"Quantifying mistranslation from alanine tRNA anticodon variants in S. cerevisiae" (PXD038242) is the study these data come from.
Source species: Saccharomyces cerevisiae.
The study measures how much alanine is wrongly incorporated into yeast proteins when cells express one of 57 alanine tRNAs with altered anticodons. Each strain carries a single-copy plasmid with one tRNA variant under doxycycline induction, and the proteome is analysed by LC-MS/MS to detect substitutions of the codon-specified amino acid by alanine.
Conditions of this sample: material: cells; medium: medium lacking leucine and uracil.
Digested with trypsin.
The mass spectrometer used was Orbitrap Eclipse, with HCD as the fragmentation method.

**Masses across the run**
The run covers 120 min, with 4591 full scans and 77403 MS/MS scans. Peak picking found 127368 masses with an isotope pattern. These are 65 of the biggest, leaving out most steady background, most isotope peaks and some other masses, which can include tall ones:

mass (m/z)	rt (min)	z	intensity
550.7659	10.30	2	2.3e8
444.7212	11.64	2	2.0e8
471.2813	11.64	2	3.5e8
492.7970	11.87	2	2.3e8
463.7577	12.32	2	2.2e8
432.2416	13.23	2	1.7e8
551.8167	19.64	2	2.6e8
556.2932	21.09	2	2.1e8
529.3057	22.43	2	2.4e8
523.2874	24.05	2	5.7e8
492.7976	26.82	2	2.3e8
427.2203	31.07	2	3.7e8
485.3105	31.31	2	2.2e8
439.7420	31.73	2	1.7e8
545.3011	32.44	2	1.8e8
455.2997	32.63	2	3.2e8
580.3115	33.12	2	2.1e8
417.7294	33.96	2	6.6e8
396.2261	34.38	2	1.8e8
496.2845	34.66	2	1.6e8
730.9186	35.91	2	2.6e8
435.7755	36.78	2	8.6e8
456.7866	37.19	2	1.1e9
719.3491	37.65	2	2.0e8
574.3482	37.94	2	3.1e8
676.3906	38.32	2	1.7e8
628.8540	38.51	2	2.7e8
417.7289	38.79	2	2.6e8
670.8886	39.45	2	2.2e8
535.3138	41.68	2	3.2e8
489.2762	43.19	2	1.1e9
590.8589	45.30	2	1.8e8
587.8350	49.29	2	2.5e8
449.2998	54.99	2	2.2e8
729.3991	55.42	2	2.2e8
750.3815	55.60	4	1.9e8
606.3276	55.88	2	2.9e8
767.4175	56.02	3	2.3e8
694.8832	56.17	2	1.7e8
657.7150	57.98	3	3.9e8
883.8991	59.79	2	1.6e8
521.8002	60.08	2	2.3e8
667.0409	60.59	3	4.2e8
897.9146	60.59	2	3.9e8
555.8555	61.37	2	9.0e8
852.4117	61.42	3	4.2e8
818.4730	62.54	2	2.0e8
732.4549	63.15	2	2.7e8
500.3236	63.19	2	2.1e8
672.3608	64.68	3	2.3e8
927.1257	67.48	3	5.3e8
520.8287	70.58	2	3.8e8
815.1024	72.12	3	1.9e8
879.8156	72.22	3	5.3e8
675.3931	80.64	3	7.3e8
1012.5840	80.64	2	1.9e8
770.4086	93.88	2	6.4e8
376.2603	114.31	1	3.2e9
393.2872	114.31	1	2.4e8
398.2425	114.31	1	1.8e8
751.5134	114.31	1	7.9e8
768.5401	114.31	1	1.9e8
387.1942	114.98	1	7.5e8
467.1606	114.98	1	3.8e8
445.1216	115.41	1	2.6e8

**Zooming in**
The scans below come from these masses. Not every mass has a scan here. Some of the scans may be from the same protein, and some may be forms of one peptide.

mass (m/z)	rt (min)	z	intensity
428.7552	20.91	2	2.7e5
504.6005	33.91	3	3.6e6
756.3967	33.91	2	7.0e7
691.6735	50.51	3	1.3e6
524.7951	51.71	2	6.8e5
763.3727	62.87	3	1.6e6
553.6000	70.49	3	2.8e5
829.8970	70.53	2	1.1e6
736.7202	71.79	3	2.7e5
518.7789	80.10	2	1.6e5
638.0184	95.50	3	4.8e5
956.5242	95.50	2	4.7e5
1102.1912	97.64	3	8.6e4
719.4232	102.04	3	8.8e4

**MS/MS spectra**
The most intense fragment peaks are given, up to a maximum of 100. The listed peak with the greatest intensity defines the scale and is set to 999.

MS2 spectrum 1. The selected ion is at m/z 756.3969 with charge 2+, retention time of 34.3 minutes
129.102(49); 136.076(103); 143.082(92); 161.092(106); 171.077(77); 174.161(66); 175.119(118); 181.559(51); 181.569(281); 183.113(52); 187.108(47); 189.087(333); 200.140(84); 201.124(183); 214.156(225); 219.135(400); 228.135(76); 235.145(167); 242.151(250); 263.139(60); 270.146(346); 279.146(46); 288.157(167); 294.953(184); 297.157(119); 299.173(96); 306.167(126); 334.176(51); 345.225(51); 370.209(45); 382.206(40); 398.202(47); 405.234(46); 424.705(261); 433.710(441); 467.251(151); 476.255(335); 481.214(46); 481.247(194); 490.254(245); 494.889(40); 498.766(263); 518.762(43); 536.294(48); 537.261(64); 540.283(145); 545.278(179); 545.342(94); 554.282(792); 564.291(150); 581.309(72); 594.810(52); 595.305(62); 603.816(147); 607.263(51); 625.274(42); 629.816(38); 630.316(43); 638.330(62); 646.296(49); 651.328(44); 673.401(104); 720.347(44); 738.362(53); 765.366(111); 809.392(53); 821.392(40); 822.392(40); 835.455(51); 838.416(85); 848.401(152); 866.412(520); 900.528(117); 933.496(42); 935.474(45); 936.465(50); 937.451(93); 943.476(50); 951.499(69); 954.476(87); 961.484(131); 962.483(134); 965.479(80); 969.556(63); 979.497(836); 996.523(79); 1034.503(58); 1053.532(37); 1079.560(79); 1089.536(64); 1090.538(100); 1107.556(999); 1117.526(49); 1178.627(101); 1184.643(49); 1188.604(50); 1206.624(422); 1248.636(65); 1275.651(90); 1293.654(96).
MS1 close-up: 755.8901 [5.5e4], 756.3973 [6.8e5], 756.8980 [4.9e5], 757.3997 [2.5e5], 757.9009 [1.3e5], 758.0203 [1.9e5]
Hits:
1. K(ac)AGAGHSNTLQVSTV (prob. 0.99)
Peak identities:
  1107.556 b11
  979.497 b10
  554.282 b11²⁺
  866.412 b9
  433.710 b9²⁺
  1206.624 b12
  219.135 y2
  189.087 ST internal
  424.705 b9-H2O²⁺
  242.151 b2
  490.254 b10²⁺
  214.156 a2
  481.247 b10-H2O²⁺
  201.124 y2-H2O
  545.278 b11-H2O²⁺
  288.157 y3-H2O
  848.401 b9-H2O
  564.291 b6
  603.816 b12²⁺
  962.483 b10-H2O+i
  961.484 b10-H2O
  306.167 y3
  765.366 b8
  161.092 ST-CO internal
  1178.627 a12
  1090.538 b11-NH3
  299.173 b3
  1293.654 b13
  1275.651 b13-H2O
  838.416 a9
  200.140 QV-CO internal
  1079.560 a11
  171.077 ST-H2O internal
  228.135 QV internal
  951.499 a10
  1089.536 b11-H2O
  638.330 b13-H2O²⁺
  595.305 b12-NH3²⁺
  594.810 b12-H2O²⁺
  1188.604 b12-H2O
  536.294 a6
  187.108 VS internal
  405.234 y4
  370.209 b4
  651.328 b7

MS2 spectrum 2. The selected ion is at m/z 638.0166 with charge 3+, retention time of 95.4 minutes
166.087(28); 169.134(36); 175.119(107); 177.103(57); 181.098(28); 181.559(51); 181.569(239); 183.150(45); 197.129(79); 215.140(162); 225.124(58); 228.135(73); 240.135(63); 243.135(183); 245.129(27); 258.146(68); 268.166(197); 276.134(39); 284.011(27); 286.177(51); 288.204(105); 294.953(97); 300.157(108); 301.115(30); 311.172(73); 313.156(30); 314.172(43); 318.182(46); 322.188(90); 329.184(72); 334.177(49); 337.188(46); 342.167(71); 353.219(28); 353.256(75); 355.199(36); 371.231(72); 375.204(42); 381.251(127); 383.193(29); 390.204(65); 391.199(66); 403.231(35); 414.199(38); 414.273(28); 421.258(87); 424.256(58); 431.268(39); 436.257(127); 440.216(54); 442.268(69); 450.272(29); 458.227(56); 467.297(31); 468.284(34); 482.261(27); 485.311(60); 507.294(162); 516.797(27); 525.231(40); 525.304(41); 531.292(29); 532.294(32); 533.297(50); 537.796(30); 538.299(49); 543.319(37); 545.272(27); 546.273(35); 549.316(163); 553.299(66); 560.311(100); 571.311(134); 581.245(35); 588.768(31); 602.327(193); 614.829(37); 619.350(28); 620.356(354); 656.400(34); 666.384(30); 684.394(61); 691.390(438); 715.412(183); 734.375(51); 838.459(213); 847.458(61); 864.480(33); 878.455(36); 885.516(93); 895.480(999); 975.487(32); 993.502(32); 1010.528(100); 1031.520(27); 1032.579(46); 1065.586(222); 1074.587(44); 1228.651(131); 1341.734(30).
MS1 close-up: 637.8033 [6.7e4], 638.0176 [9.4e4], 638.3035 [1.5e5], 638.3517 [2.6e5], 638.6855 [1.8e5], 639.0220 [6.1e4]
Hits:
1. IEGVTALYK(ac)GFAAQVFR (prob. 0.99)
Peak identities:
  895.480 y8
  691.390 y6
  620.356 y5
  1065.586 y9
  838.459 y7
  268.166 TAL-H2O internal
  602.327 b11-H2O²⁺
  243.135 b2
  549.316 y4
  215.140 a2
  571.311 b6
  1228.651 y10
  300.157 b3
  175.119 y1
  322.188 y2
  421.258 y3
  228.135 K(ac)G internal
  329.184 GVTA internal
  258.146 GVT internal
  391.199 YK(ac)G internal
  553.299 b6-H2O
  240.135 GVT-H2O internal
  847.458 b8
  684.394 b7
  225.124 b2-H2O
  286.177 TAL internal
  533.297 y9²⁺
  538.299 y14³⁺
  334.177 YK(ac) internal
  1074.587 b10
  375.204 K(ac)GF internal
  276.134 GFA internal
  543.319 a6
  614.829 y10²⁺
  878.455 y8-NH3
  656.400 a7
  532.294 y4-NH3
  666.384 b7-H2O
  537.796 b10²⁺
  1341.734 y11
  482.261 b5-H2O

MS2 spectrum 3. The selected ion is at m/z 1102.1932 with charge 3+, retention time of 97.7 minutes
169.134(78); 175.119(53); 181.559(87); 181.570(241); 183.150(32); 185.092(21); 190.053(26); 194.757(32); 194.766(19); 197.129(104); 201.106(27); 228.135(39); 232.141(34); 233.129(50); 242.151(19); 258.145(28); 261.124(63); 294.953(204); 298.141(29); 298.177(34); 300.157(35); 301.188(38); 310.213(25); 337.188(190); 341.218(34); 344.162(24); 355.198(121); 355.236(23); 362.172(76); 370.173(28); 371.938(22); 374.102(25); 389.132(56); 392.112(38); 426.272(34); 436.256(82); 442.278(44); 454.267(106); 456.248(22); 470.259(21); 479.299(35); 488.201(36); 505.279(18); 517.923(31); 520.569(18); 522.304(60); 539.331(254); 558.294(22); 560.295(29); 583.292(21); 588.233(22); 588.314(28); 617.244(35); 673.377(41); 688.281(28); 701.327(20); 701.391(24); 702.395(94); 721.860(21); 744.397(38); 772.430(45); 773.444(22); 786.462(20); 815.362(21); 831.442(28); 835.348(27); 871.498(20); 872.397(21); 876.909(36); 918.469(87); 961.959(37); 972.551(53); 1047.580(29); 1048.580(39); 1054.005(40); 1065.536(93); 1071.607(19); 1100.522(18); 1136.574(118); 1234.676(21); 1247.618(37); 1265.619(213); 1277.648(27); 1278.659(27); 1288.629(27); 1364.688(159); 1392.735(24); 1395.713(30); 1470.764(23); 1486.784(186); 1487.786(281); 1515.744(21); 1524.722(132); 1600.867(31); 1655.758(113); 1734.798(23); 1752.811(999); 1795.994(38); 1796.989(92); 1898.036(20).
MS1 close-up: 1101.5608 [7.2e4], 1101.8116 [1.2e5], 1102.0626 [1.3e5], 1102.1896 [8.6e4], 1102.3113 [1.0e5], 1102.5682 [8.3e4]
Hits:
1. (ac)-M(ox)DSPVLQSAYDPSGQYLC(cam)YVTVALDK(ac)QR (prob. 0.90)
Peak identities:
  436.256 y7²⁺
  175.119 y1
  972.551 y8
  772.430 y6
  392.112 b3
  588.314 y4
  190.053 b1
  374.102 b3-H2O
  701.391 y5
  456.248 y3-NH3
  588.233 b5
  1234.676 y10
  701.327 b6
  871.498 y7
  1071.607 y9

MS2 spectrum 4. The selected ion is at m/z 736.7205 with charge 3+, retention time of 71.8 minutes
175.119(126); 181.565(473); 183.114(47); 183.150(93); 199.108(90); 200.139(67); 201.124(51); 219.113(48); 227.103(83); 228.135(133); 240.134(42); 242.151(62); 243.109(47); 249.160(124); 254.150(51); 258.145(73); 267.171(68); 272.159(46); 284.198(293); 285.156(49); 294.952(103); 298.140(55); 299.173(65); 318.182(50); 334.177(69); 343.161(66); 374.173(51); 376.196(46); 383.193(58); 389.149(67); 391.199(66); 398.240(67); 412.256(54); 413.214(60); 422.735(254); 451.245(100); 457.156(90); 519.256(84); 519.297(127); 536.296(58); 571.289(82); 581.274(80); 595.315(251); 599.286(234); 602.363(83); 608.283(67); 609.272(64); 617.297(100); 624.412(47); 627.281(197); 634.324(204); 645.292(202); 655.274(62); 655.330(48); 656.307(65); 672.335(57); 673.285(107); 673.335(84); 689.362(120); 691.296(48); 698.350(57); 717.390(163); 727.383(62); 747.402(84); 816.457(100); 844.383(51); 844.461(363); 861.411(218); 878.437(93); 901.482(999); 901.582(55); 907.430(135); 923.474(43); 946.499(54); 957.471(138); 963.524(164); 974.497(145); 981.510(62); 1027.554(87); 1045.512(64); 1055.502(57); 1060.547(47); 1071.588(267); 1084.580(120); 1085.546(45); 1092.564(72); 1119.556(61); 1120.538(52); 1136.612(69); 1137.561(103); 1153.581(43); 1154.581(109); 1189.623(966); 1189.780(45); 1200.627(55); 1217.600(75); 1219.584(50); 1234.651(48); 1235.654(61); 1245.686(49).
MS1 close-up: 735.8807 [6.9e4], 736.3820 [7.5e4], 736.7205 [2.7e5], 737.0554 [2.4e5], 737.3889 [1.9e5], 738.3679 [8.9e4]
Hits:
1. IYNQK(ac)GDLYK(ac)GPIDC(cam)LVK (prob. 0.90)
Peak identities:
  901.482 y8
  844.461 y7
  1071.588 y9
  422.735 y7²⁺
  599.286 PIDC(cam)L internal
  861.411 b7
  634.324 y5
  974.497 b8
  957.471 b8-NH3
  519.297 y4
  249.160 a2
  689.362 b5
  1137.561 b9
  451.245 y8²⁺
  617.297 y5-NH3
  747.402 y6
  519.256 b4
  389.149 IDC(cam) internal
  343.161 K(ac)GD internal
  391.199 b3
  1235.654 y10+i
  1119.556 b9-H2O
  413.214 NQK(ac) internal
  383.193 GPID internal
  536.296 y9²⁺
  672.335 b5-NH3
  698.350 PIDC(cam)LV internal
  946.499 a8
  1120.538 b9-NH3
  844.383 b7-NH3
  374.173 b3-NH3
  1234.651 y10

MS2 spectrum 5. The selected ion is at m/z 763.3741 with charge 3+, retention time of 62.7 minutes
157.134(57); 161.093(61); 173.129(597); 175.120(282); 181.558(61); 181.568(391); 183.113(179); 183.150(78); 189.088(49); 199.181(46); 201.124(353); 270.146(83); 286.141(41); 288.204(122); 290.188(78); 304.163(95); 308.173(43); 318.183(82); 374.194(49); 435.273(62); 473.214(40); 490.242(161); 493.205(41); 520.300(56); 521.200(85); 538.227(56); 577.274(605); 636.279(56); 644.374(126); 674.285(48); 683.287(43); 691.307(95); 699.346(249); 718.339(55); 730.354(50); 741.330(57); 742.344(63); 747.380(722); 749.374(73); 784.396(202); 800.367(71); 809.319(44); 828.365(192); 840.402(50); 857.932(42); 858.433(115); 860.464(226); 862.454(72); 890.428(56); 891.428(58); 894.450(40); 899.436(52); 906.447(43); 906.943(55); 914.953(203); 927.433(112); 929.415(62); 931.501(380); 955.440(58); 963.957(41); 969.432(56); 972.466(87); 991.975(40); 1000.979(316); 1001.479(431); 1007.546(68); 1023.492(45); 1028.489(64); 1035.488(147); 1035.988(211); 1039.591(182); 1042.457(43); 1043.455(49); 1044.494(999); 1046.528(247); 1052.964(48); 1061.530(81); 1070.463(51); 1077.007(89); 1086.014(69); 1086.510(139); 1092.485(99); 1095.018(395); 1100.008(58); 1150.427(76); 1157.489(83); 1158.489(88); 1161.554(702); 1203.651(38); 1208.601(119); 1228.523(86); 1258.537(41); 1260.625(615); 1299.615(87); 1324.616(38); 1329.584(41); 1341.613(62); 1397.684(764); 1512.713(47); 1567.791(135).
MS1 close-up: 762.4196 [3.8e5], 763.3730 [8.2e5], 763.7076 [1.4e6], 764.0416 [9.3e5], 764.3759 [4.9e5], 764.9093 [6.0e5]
Hits:
1. VTSGDNFK(ac)HVDDAIK(ac)SWER (prob. 0.90)
Peak identities:
  1044.494 y17²⁺
  1397.684 y11
  747.380 y5
  1161.554 y9
  1260.625 y10
  577.274 y4
  173.129 a2
  1001.479 y16²⁺+i
  1095.018 y18²⁺
  931.501 y7
  201.124 b2
  1000.979 y16²⁺
  175.120 y1
  699.346 y11²⁺
  1046.528 y8
  860.464 y6
  1035.988 y17-NH3²⁺
  914.953 y14²⁺
  784.396 y12²⁺
  183.113 b2-H2O
  490.242 y3
  1035.488 y17-H2O²⁺
  1086.510 y18-NH3²⁺
  1567.791 y12
  304.163 y2
  972.466 y15²⁺
  270.146 b3-H2O
  318.183 FK(ac) internal
  290.188 FK(ac)-CO internal
  1086.014 y18-H2O²⁺
  1028.489 b9
  161.093 TS-CO internal
  891.428 b8
  906.943 y14-NH3²⁺+i
  730.354 y5-NH3
  374.194 y5²⁺
  189.088 TS internal
  308.173 K(ac)H internal
  906.447 y14-NH3²⁺
  857.932 y13²⁺
  963.957 y15-NH3²⁺
  473.214 y3-NH3
  991.975 y16-H2O²⁺

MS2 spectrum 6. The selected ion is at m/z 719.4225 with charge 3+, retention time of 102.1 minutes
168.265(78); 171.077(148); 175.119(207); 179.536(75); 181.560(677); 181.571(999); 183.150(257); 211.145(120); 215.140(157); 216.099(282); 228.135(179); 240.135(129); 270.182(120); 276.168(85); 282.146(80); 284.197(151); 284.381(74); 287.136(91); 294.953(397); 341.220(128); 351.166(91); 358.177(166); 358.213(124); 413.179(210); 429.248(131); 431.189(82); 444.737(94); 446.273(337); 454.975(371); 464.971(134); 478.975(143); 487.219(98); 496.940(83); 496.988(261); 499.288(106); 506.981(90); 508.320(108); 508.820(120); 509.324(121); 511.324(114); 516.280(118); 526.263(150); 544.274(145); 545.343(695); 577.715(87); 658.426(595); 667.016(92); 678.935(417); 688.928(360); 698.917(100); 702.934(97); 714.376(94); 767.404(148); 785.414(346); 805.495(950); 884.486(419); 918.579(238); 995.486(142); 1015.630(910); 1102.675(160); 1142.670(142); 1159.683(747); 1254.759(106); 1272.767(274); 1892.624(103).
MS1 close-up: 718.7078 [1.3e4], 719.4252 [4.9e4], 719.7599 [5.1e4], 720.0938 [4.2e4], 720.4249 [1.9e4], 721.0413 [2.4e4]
Hits:
1. SGAASGIIGAVIGSPLFLVK(ac)TR (prob. 0.99)
Peak identities:
  805.495 y6
  1015.630 y8
  1159.683 y10
  545.343 y4
  658.426 y5
  884.486 b11
  785.414 b10
  446.273 y3
  216.099 b3
  1272.767 y11
  183.150 PL-CO internal
  918.579 y7
  413.179 b6-H2O
  175.119 y1
  228.135 GAV internal
  284.197 GII internal
  526.263 b7-H2O
  767.404 b10-H2O
  544.274 b7
  429.248 y3-NH3
  341.220 GIIG internal
  358.213 PLF internal
  509.324 y8²⁺+2i
  211.145 PL internal
  508.820 y8²⁺+i
  270.182 VK(ac) internal
  516.280 a7
  508.320 y8²⁺
  1254.759 y11-H2O
  714.376 b9
  287.136 b4
  276.168 y2
  431.189 b6

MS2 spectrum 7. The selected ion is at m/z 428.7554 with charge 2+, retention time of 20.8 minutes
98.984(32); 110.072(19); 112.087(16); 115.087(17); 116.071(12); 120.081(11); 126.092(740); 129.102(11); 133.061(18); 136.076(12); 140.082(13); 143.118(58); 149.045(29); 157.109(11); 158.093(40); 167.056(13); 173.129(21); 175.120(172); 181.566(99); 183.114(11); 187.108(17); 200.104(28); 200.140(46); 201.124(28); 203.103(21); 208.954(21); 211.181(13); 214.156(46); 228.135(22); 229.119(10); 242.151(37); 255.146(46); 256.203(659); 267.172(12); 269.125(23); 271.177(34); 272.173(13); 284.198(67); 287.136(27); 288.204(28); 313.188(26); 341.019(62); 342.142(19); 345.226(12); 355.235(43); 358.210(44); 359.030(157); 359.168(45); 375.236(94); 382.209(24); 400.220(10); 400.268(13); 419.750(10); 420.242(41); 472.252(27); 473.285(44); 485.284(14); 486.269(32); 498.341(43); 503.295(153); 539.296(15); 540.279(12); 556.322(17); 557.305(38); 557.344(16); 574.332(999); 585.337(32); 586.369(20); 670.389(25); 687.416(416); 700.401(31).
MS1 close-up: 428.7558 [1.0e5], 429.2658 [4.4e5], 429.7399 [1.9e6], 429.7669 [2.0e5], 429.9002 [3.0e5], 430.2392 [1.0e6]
Hits:
1. RSDLLPR (prob. 0.90)
Peak identities:
  175.120 y1
  255.146 y2-NH3
  359.168 b3
  498.341 y4
  420.242 precursor-NH3²⁺
  158.093 y1-NH3
  585.337 b5
  700.401 y6
  472.252 b4
  342.142 b3-NH3
  557.344 a5
  112.087 R-NH3 immonium
  272.173 y2
  157.109 y1-H2O
  419.750 precursor-H2O²⁺

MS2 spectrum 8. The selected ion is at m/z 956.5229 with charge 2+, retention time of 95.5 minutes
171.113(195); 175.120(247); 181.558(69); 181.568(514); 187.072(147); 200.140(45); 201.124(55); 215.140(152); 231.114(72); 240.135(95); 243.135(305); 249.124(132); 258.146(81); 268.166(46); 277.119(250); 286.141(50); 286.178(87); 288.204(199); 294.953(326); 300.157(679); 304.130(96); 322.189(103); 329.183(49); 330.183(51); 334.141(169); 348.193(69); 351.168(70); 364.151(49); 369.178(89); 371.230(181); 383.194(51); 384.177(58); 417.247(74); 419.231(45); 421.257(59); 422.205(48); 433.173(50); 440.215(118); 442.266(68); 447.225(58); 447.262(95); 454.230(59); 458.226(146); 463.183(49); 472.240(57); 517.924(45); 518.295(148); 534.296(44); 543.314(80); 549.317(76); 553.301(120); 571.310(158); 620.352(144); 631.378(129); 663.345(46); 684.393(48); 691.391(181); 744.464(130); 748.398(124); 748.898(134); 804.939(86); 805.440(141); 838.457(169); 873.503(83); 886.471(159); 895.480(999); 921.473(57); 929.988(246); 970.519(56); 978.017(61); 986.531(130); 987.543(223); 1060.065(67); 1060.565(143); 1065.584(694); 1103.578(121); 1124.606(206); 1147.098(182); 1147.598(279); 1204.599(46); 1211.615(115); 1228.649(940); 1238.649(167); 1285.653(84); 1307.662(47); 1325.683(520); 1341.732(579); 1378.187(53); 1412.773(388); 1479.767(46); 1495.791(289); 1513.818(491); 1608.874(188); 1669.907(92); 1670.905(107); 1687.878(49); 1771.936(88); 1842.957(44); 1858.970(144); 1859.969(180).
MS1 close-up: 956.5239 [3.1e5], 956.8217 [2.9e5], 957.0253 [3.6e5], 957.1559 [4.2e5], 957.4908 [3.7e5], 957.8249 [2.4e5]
The same neutral mass as scan 2, in a different charge state and at about the same time. Recurring here: that scan's y4, y5, y6, y7, y8, y9, y10 and y11.
Hits:
1. IEGVTALYK(ac)GFAAQVFR (prob. 0.99)
Peak identities:
  895.480 y8
  1228.649 y10
  1065.584 y9
  300.157 b3
  1341.732 y11
  1513.818 y13
  1412.773 y12
  243.135 b2
  175.120 y1
  691.391 y6
  838.457 y7
  571.310 b6
  215.140 a2
  518.295 ALYK(ac) internal
  187.072 EG internal
  620.352 y5
  748.898 y13-NH3²⁺
  553.301 b6-H2O
  1211.615 y10-NH3
  1670.905 y15+i
  322.189 y2
  240.135 GVT-H2O internal
  447.262 LYK(ac) internal
  1669.907 y15
  286.178 TAL internal
  258.146 GVT internal
  543.314 a6
  549.317 y4
  348.193 ALY internal
  421.257 y3
  201.124 VT internal
  286.141 EGV internal
  329.183 GVTA internal
  684.393 b7
  268.166 TAL-H2O internal

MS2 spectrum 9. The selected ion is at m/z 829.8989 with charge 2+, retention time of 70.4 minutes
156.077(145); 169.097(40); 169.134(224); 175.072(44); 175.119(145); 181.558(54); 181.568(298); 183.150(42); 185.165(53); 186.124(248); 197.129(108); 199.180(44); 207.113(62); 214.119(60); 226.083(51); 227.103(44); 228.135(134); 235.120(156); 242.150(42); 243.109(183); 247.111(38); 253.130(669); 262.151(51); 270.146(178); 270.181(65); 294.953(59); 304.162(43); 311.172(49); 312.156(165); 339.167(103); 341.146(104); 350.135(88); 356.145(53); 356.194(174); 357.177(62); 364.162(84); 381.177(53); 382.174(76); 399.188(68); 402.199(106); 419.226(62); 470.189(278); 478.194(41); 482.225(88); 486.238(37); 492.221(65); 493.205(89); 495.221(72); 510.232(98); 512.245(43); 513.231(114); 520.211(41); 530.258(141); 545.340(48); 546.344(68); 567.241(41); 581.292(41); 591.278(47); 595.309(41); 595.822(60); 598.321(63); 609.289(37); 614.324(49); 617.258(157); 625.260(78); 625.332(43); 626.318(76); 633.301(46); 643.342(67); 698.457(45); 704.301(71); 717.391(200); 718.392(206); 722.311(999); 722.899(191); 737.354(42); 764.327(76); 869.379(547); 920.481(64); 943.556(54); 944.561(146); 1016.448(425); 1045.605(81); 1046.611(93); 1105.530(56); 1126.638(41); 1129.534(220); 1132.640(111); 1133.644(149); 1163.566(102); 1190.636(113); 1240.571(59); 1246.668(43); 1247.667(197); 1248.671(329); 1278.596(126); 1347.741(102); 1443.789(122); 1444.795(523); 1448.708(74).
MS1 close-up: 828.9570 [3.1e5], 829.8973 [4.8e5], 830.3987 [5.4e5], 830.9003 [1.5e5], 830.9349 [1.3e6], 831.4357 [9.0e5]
Hits:
1. SSLNQLFFPDQEPH (prob. 0.99)
Peak identities:
  722.311 y6
  253.130 y2
  869.379 y7
  1016.448 y8
  470.189 PDQE internal
  1129.534 y9
  270.146 b3-H2O
  356.194 LNQ internal
  235.120 y2-H2O
  156.077 y1
  530.258 b5
  513.231 b5-NH3
  402.199 b4
  341.146 PDQ internal
  510.232 y4
  493.205 y4-NH3
  364.162 y3-H2O
  625.260 y5
  382.174 y3
  626.318 b6-NH3
  704.301 y6-H2O
  643.342 b6
  492.221 y4-H2O
  1240.571 y10-NH3
  175.072 b2
  625.332 b6-H2O
  512.245 b5-H2O
  567.241 PDQEP internal

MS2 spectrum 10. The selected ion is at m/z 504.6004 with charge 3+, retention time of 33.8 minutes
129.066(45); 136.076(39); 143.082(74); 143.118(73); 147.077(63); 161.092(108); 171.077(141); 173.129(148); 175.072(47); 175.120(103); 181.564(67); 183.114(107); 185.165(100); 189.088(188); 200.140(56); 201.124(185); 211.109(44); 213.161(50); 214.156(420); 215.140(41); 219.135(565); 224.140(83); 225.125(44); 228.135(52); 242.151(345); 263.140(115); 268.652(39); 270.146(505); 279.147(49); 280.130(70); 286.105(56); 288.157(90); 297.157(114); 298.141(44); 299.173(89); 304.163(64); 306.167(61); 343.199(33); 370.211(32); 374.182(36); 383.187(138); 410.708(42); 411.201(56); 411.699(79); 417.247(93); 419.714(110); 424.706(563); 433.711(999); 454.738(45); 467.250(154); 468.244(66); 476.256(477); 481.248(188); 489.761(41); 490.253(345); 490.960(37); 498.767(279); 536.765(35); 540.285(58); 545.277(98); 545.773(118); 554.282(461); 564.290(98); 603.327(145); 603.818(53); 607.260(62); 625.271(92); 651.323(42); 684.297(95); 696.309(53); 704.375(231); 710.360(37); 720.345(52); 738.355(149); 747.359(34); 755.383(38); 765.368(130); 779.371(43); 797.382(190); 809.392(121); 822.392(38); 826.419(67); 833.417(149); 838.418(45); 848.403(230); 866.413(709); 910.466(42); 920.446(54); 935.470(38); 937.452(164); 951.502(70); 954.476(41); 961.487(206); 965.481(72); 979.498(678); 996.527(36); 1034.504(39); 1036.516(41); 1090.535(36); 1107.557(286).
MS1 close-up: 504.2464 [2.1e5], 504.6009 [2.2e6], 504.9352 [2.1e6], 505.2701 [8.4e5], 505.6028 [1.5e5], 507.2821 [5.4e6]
The same neutral mass as scan 1, at another charge. Shared peaks include scan 1's b9²⁺, b10, b10²⁺, b11, b11²⁺, b12²⁺, y2 and y3.
Hits:
1. K(ac)AGAGHSNTLQVSTV (prob. 0.98)
Peak identities:
  433.711 b9²⁺
  866.413 b9
  979.498 b10
  219.135 y2
  424.706 b9-H2O²⁺
  554.282 b11²⁺
  214.156 a2
  490.253 b10²⁺
  242.151 b2
  1107.557 b11
  848.403 b9-H2O
  961.487 b10-H2O
  189.088 ST internal
  481.248 b10-H2O²⁺
  201.124 y2-H2O
  171.077 ST-H2O internal
  383.187 b8²⁺
  765.368 b8
  545.773 b11-NH3²⁺
  161.092 ST-CO internal
  564.290 b6
  545.277 b11-H2O²⁺
  288.157 y3-H2O
  299.173 b3
  224.140 b2-H2O
  143.118 a1
  951.502 a10
  306.167 y3
  200.140 QV-CO internal
  603.818 b12²⁺
  228.135 QV internal
  838.418 a9
  129.066 AG internal
  225.125 b2-NH3
  651.323 b7
  215.140 TL internal
  1090.535 b11-NH3
  374.182 b8-H2O²⁺
  747.359 b8-H2O
  343.199 TLQ internal
  370.211 b4

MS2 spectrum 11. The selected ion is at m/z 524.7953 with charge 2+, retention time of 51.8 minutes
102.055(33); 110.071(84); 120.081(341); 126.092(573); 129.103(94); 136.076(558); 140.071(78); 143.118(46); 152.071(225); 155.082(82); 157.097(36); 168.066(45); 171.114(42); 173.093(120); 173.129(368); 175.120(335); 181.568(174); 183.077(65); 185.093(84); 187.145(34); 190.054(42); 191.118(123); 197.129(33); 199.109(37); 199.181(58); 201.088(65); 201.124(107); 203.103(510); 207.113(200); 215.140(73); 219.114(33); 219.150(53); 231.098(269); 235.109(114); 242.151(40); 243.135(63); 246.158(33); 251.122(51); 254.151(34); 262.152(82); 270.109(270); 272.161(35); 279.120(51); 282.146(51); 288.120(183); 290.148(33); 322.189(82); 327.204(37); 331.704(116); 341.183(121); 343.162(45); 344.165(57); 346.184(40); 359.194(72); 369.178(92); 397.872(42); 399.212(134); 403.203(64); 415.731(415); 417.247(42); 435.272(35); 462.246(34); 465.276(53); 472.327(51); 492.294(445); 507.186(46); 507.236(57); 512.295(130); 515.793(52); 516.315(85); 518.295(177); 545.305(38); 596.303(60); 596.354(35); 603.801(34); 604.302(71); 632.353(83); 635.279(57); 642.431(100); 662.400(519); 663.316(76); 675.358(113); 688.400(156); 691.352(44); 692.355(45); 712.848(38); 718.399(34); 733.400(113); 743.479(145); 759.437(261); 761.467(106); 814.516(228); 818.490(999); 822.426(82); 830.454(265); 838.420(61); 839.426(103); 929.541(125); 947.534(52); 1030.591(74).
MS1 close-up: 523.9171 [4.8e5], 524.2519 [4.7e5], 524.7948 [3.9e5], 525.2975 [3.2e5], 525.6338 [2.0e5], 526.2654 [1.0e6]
Hits:
1. TEGVK(ac)GLFR (prob. 0.99)
Peak identities:
  818.490 y7
  126.092 K(ac)-NH3 immonium
  662.400 y5
  203.103 a2
  492.294 y4
  120.081 F immonium
  175.120 y1
  270.109 b3-H2O
  231.098 b2
  288.120 b3
  331.704 y5²⁺
  761.467 y6
  369.178 b4-H2O
  322.189 y2
  596.303 b6-H2O
  515.793 precursor-H2O²⁺
  947.534 y8
  143.118 K(ac) immonium
  327.204 GVK(ac) internal
  435.272 y3
  102.055 E immonium

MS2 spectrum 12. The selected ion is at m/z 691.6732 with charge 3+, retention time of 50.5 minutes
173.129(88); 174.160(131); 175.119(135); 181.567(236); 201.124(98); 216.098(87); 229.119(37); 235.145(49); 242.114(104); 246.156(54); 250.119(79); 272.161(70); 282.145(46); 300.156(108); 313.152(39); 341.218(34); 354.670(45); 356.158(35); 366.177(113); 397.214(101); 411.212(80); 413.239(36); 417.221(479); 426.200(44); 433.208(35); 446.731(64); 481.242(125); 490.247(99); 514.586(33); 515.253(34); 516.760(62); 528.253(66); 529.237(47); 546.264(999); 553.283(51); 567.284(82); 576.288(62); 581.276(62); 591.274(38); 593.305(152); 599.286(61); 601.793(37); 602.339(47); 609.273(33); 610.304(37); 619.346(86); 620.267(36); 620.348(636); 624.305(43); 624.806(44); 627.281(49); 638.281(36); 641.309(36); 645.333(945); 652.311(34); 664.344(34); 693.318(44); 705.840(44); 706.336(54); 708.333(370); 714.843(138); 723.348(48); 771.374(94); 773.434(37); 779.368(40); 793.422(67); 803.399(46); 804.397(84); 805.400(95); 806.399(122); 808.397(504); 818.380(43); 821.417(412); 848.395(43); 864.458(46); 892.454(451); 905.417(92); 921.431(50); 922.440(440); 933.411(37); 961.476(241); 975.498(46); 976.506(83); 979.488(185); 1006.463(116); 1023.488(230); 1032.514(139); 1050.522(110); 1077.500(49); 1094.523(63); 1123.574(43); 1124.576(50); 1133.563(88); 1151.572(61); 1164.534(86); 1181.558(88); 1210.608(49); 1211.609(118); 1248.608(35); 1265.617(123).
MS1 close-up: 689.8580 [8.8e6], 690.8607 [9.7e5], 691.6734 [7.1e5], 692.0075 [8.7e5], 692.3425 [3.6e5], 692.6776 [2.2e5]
Hits:
1. DLHGK(ac)DLASATNYVEGNAR (prob. 0.99)
Peak identities:
  546.264 y5
  645.333 y6
  808.397 y7
  417.221 y4
  892.454 b8
  922.440 y8
  821.417 b7
  708.333 b6
  961.476 b9-H2O
  1023.488 y9
  979.488 b9
  593.305 b5
  1032.514 b10-H2O
  714.843 b13²⁺
  175.119 y1
  481.242 b9-H2O²⁺
  1265.617 b12
  1006.463 y9-NH3
  366.177 b3
  1050.522 b10
  300.156 DLA internal
  490.247 b9²⁺
  201.124 a2
  905.417 y8-NH3
  1181.558 y11
  1133.563 b11-H2O
  216.098 TN internal
  1164.534 y11-NH3
  804.397 b7-NH3
  567.284 b11-H2O²⁺
  411.212 b7²⁺
  272.161 LAS internal
  793.422 a7
  528.253 y5-H2O
  446.731 b8²⁺
  1094.523 y10
  516.760 b10-H2O²⁺
  576.288 b11²⁺
  1151.572 b11
  706.336 b13-NH3²⁺
  246.156 y2
  1124.576 a11+i
  1077.500 y10-NH3
  529.237 y5-NH3
  803.399 b7-H2O
  864.458 a8
  354.670 b6²⁺
  705.840 b13-H2O²⁺
  624.806 b12-H2O²⁺+i
  1123.574 a11
  624.305 b12-H2O²⁺
  229.119 b2

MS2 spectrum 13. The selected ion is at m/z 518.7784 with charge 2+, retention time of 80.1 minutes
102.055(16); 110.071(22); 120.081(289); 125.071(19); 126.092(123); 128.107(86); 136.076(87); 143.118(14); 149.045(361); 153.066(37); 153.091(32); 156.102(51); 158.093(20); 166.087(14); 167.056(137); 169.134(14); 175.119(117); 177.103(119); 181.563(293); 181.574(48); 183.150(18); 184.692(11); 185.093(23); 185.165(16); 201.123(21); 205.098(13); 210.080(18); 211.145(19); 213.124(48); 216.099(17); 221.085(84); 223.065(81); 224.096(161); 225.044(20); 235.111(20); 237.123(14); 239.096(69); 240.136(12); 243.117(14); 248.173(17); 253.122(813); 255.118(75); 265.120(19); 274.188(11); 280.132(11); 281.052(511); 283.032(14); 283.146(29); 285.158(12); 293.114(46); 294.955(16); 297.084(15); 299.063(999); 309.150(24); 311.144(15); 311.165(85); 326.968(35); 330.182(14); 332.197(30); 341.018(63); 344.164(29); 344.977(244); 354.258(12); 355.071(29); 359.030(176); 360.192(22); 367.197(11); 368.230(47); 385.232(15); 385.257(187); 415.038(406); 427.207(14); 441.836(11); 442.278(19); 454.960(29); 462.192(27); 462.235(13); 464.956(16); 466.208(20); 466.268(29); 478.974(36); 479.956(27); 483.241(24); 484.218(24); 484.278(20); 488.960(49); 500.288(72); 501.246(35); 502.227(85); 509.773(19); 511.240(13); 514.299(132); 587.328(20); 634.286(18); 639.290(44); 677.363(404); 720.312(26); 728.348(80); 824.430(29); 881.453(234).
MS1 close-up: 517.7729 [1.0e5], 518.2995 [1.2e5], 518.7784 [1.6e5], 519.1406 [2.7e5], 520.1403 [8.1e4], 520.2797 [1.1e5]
Hits:
1. (ac)-LGFYEPIR (prob. 0.85)
Peak identities:
  677.363 y5
  120.081 F immonium
  881.453 y7
  385.257 y3
  514.299 y4
  175.119 y1
  136.076 Y immonium
  128.107 a1
  156.102 b1
  213.124 b2
  368.230 y3-NH3
  332.197 a3
  824.430 y6
  360.192 b3
  158.093 y1-NH3
  509.773 precursor-H2O²⁺
  634.286 b5-H2O
  102.055 E immonium
  330.182 y5-H2O²⁺

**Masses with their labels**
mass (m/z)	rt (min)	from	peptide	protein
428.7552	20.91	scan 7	RSDLLPR	UTP5
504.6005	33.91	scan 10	K(ac)AGAGHSNTLQVSTV	CDC19
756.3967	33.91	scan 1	K(ac)AGAGHSNTLQVSTV	CDC19
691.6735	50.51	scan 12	DLHGK(ac)DLASATNYVEGNAR	UTP5
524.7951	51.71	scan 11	TEGVK(ac)GLFR	OAC1
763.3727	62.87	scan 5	VTSGDNFK(ac)HVDDAIK(ac)SWER	UTP5
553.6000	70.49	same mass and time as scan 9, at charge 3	SSLNQLFFPDQEPH	OAC1
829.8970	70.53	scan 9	SSLNQLFFPDQEPH	OAC1
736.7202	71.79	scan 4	IYNQK(ac)GDLYK(ac)GPIDC(cam)LVK	OAC1
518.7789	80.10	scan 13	(ac)-LGFYEPIR	OAC1
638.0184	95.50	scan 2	IEGVTALYK(ac)GFAAQVFR	OAC1
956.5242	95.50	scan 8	IEGVTALYK(ac)GFAAQVFR	OAC1
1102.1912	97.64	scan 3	(ac)-M(ox)DSPVLQSAYDPSGQYLC(cam)YVTVALDK(ac)QR	UTP5
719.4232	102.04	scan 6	SGAASGIIGAVIGSPLFLVK(ac)TR	OAC1

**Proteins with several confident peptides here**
- Scans 2, 4, 6, 8, 9, 11 and 13: 6 peptides of Mitochondrial oxaloacetate transport protein (OAC1, P32332). These scans cover residues 102-123, 134-155, 184-192, 257-274 and 278-294 of its 324 residues.
- Scans 3, 5, 7 and 12: 4 peptides of U3 small nucleolar RNA-associated protein 5 (UTP5, Q04177). These scans cover residues 1-28, 344-381 and 533-539 of its 643 residues.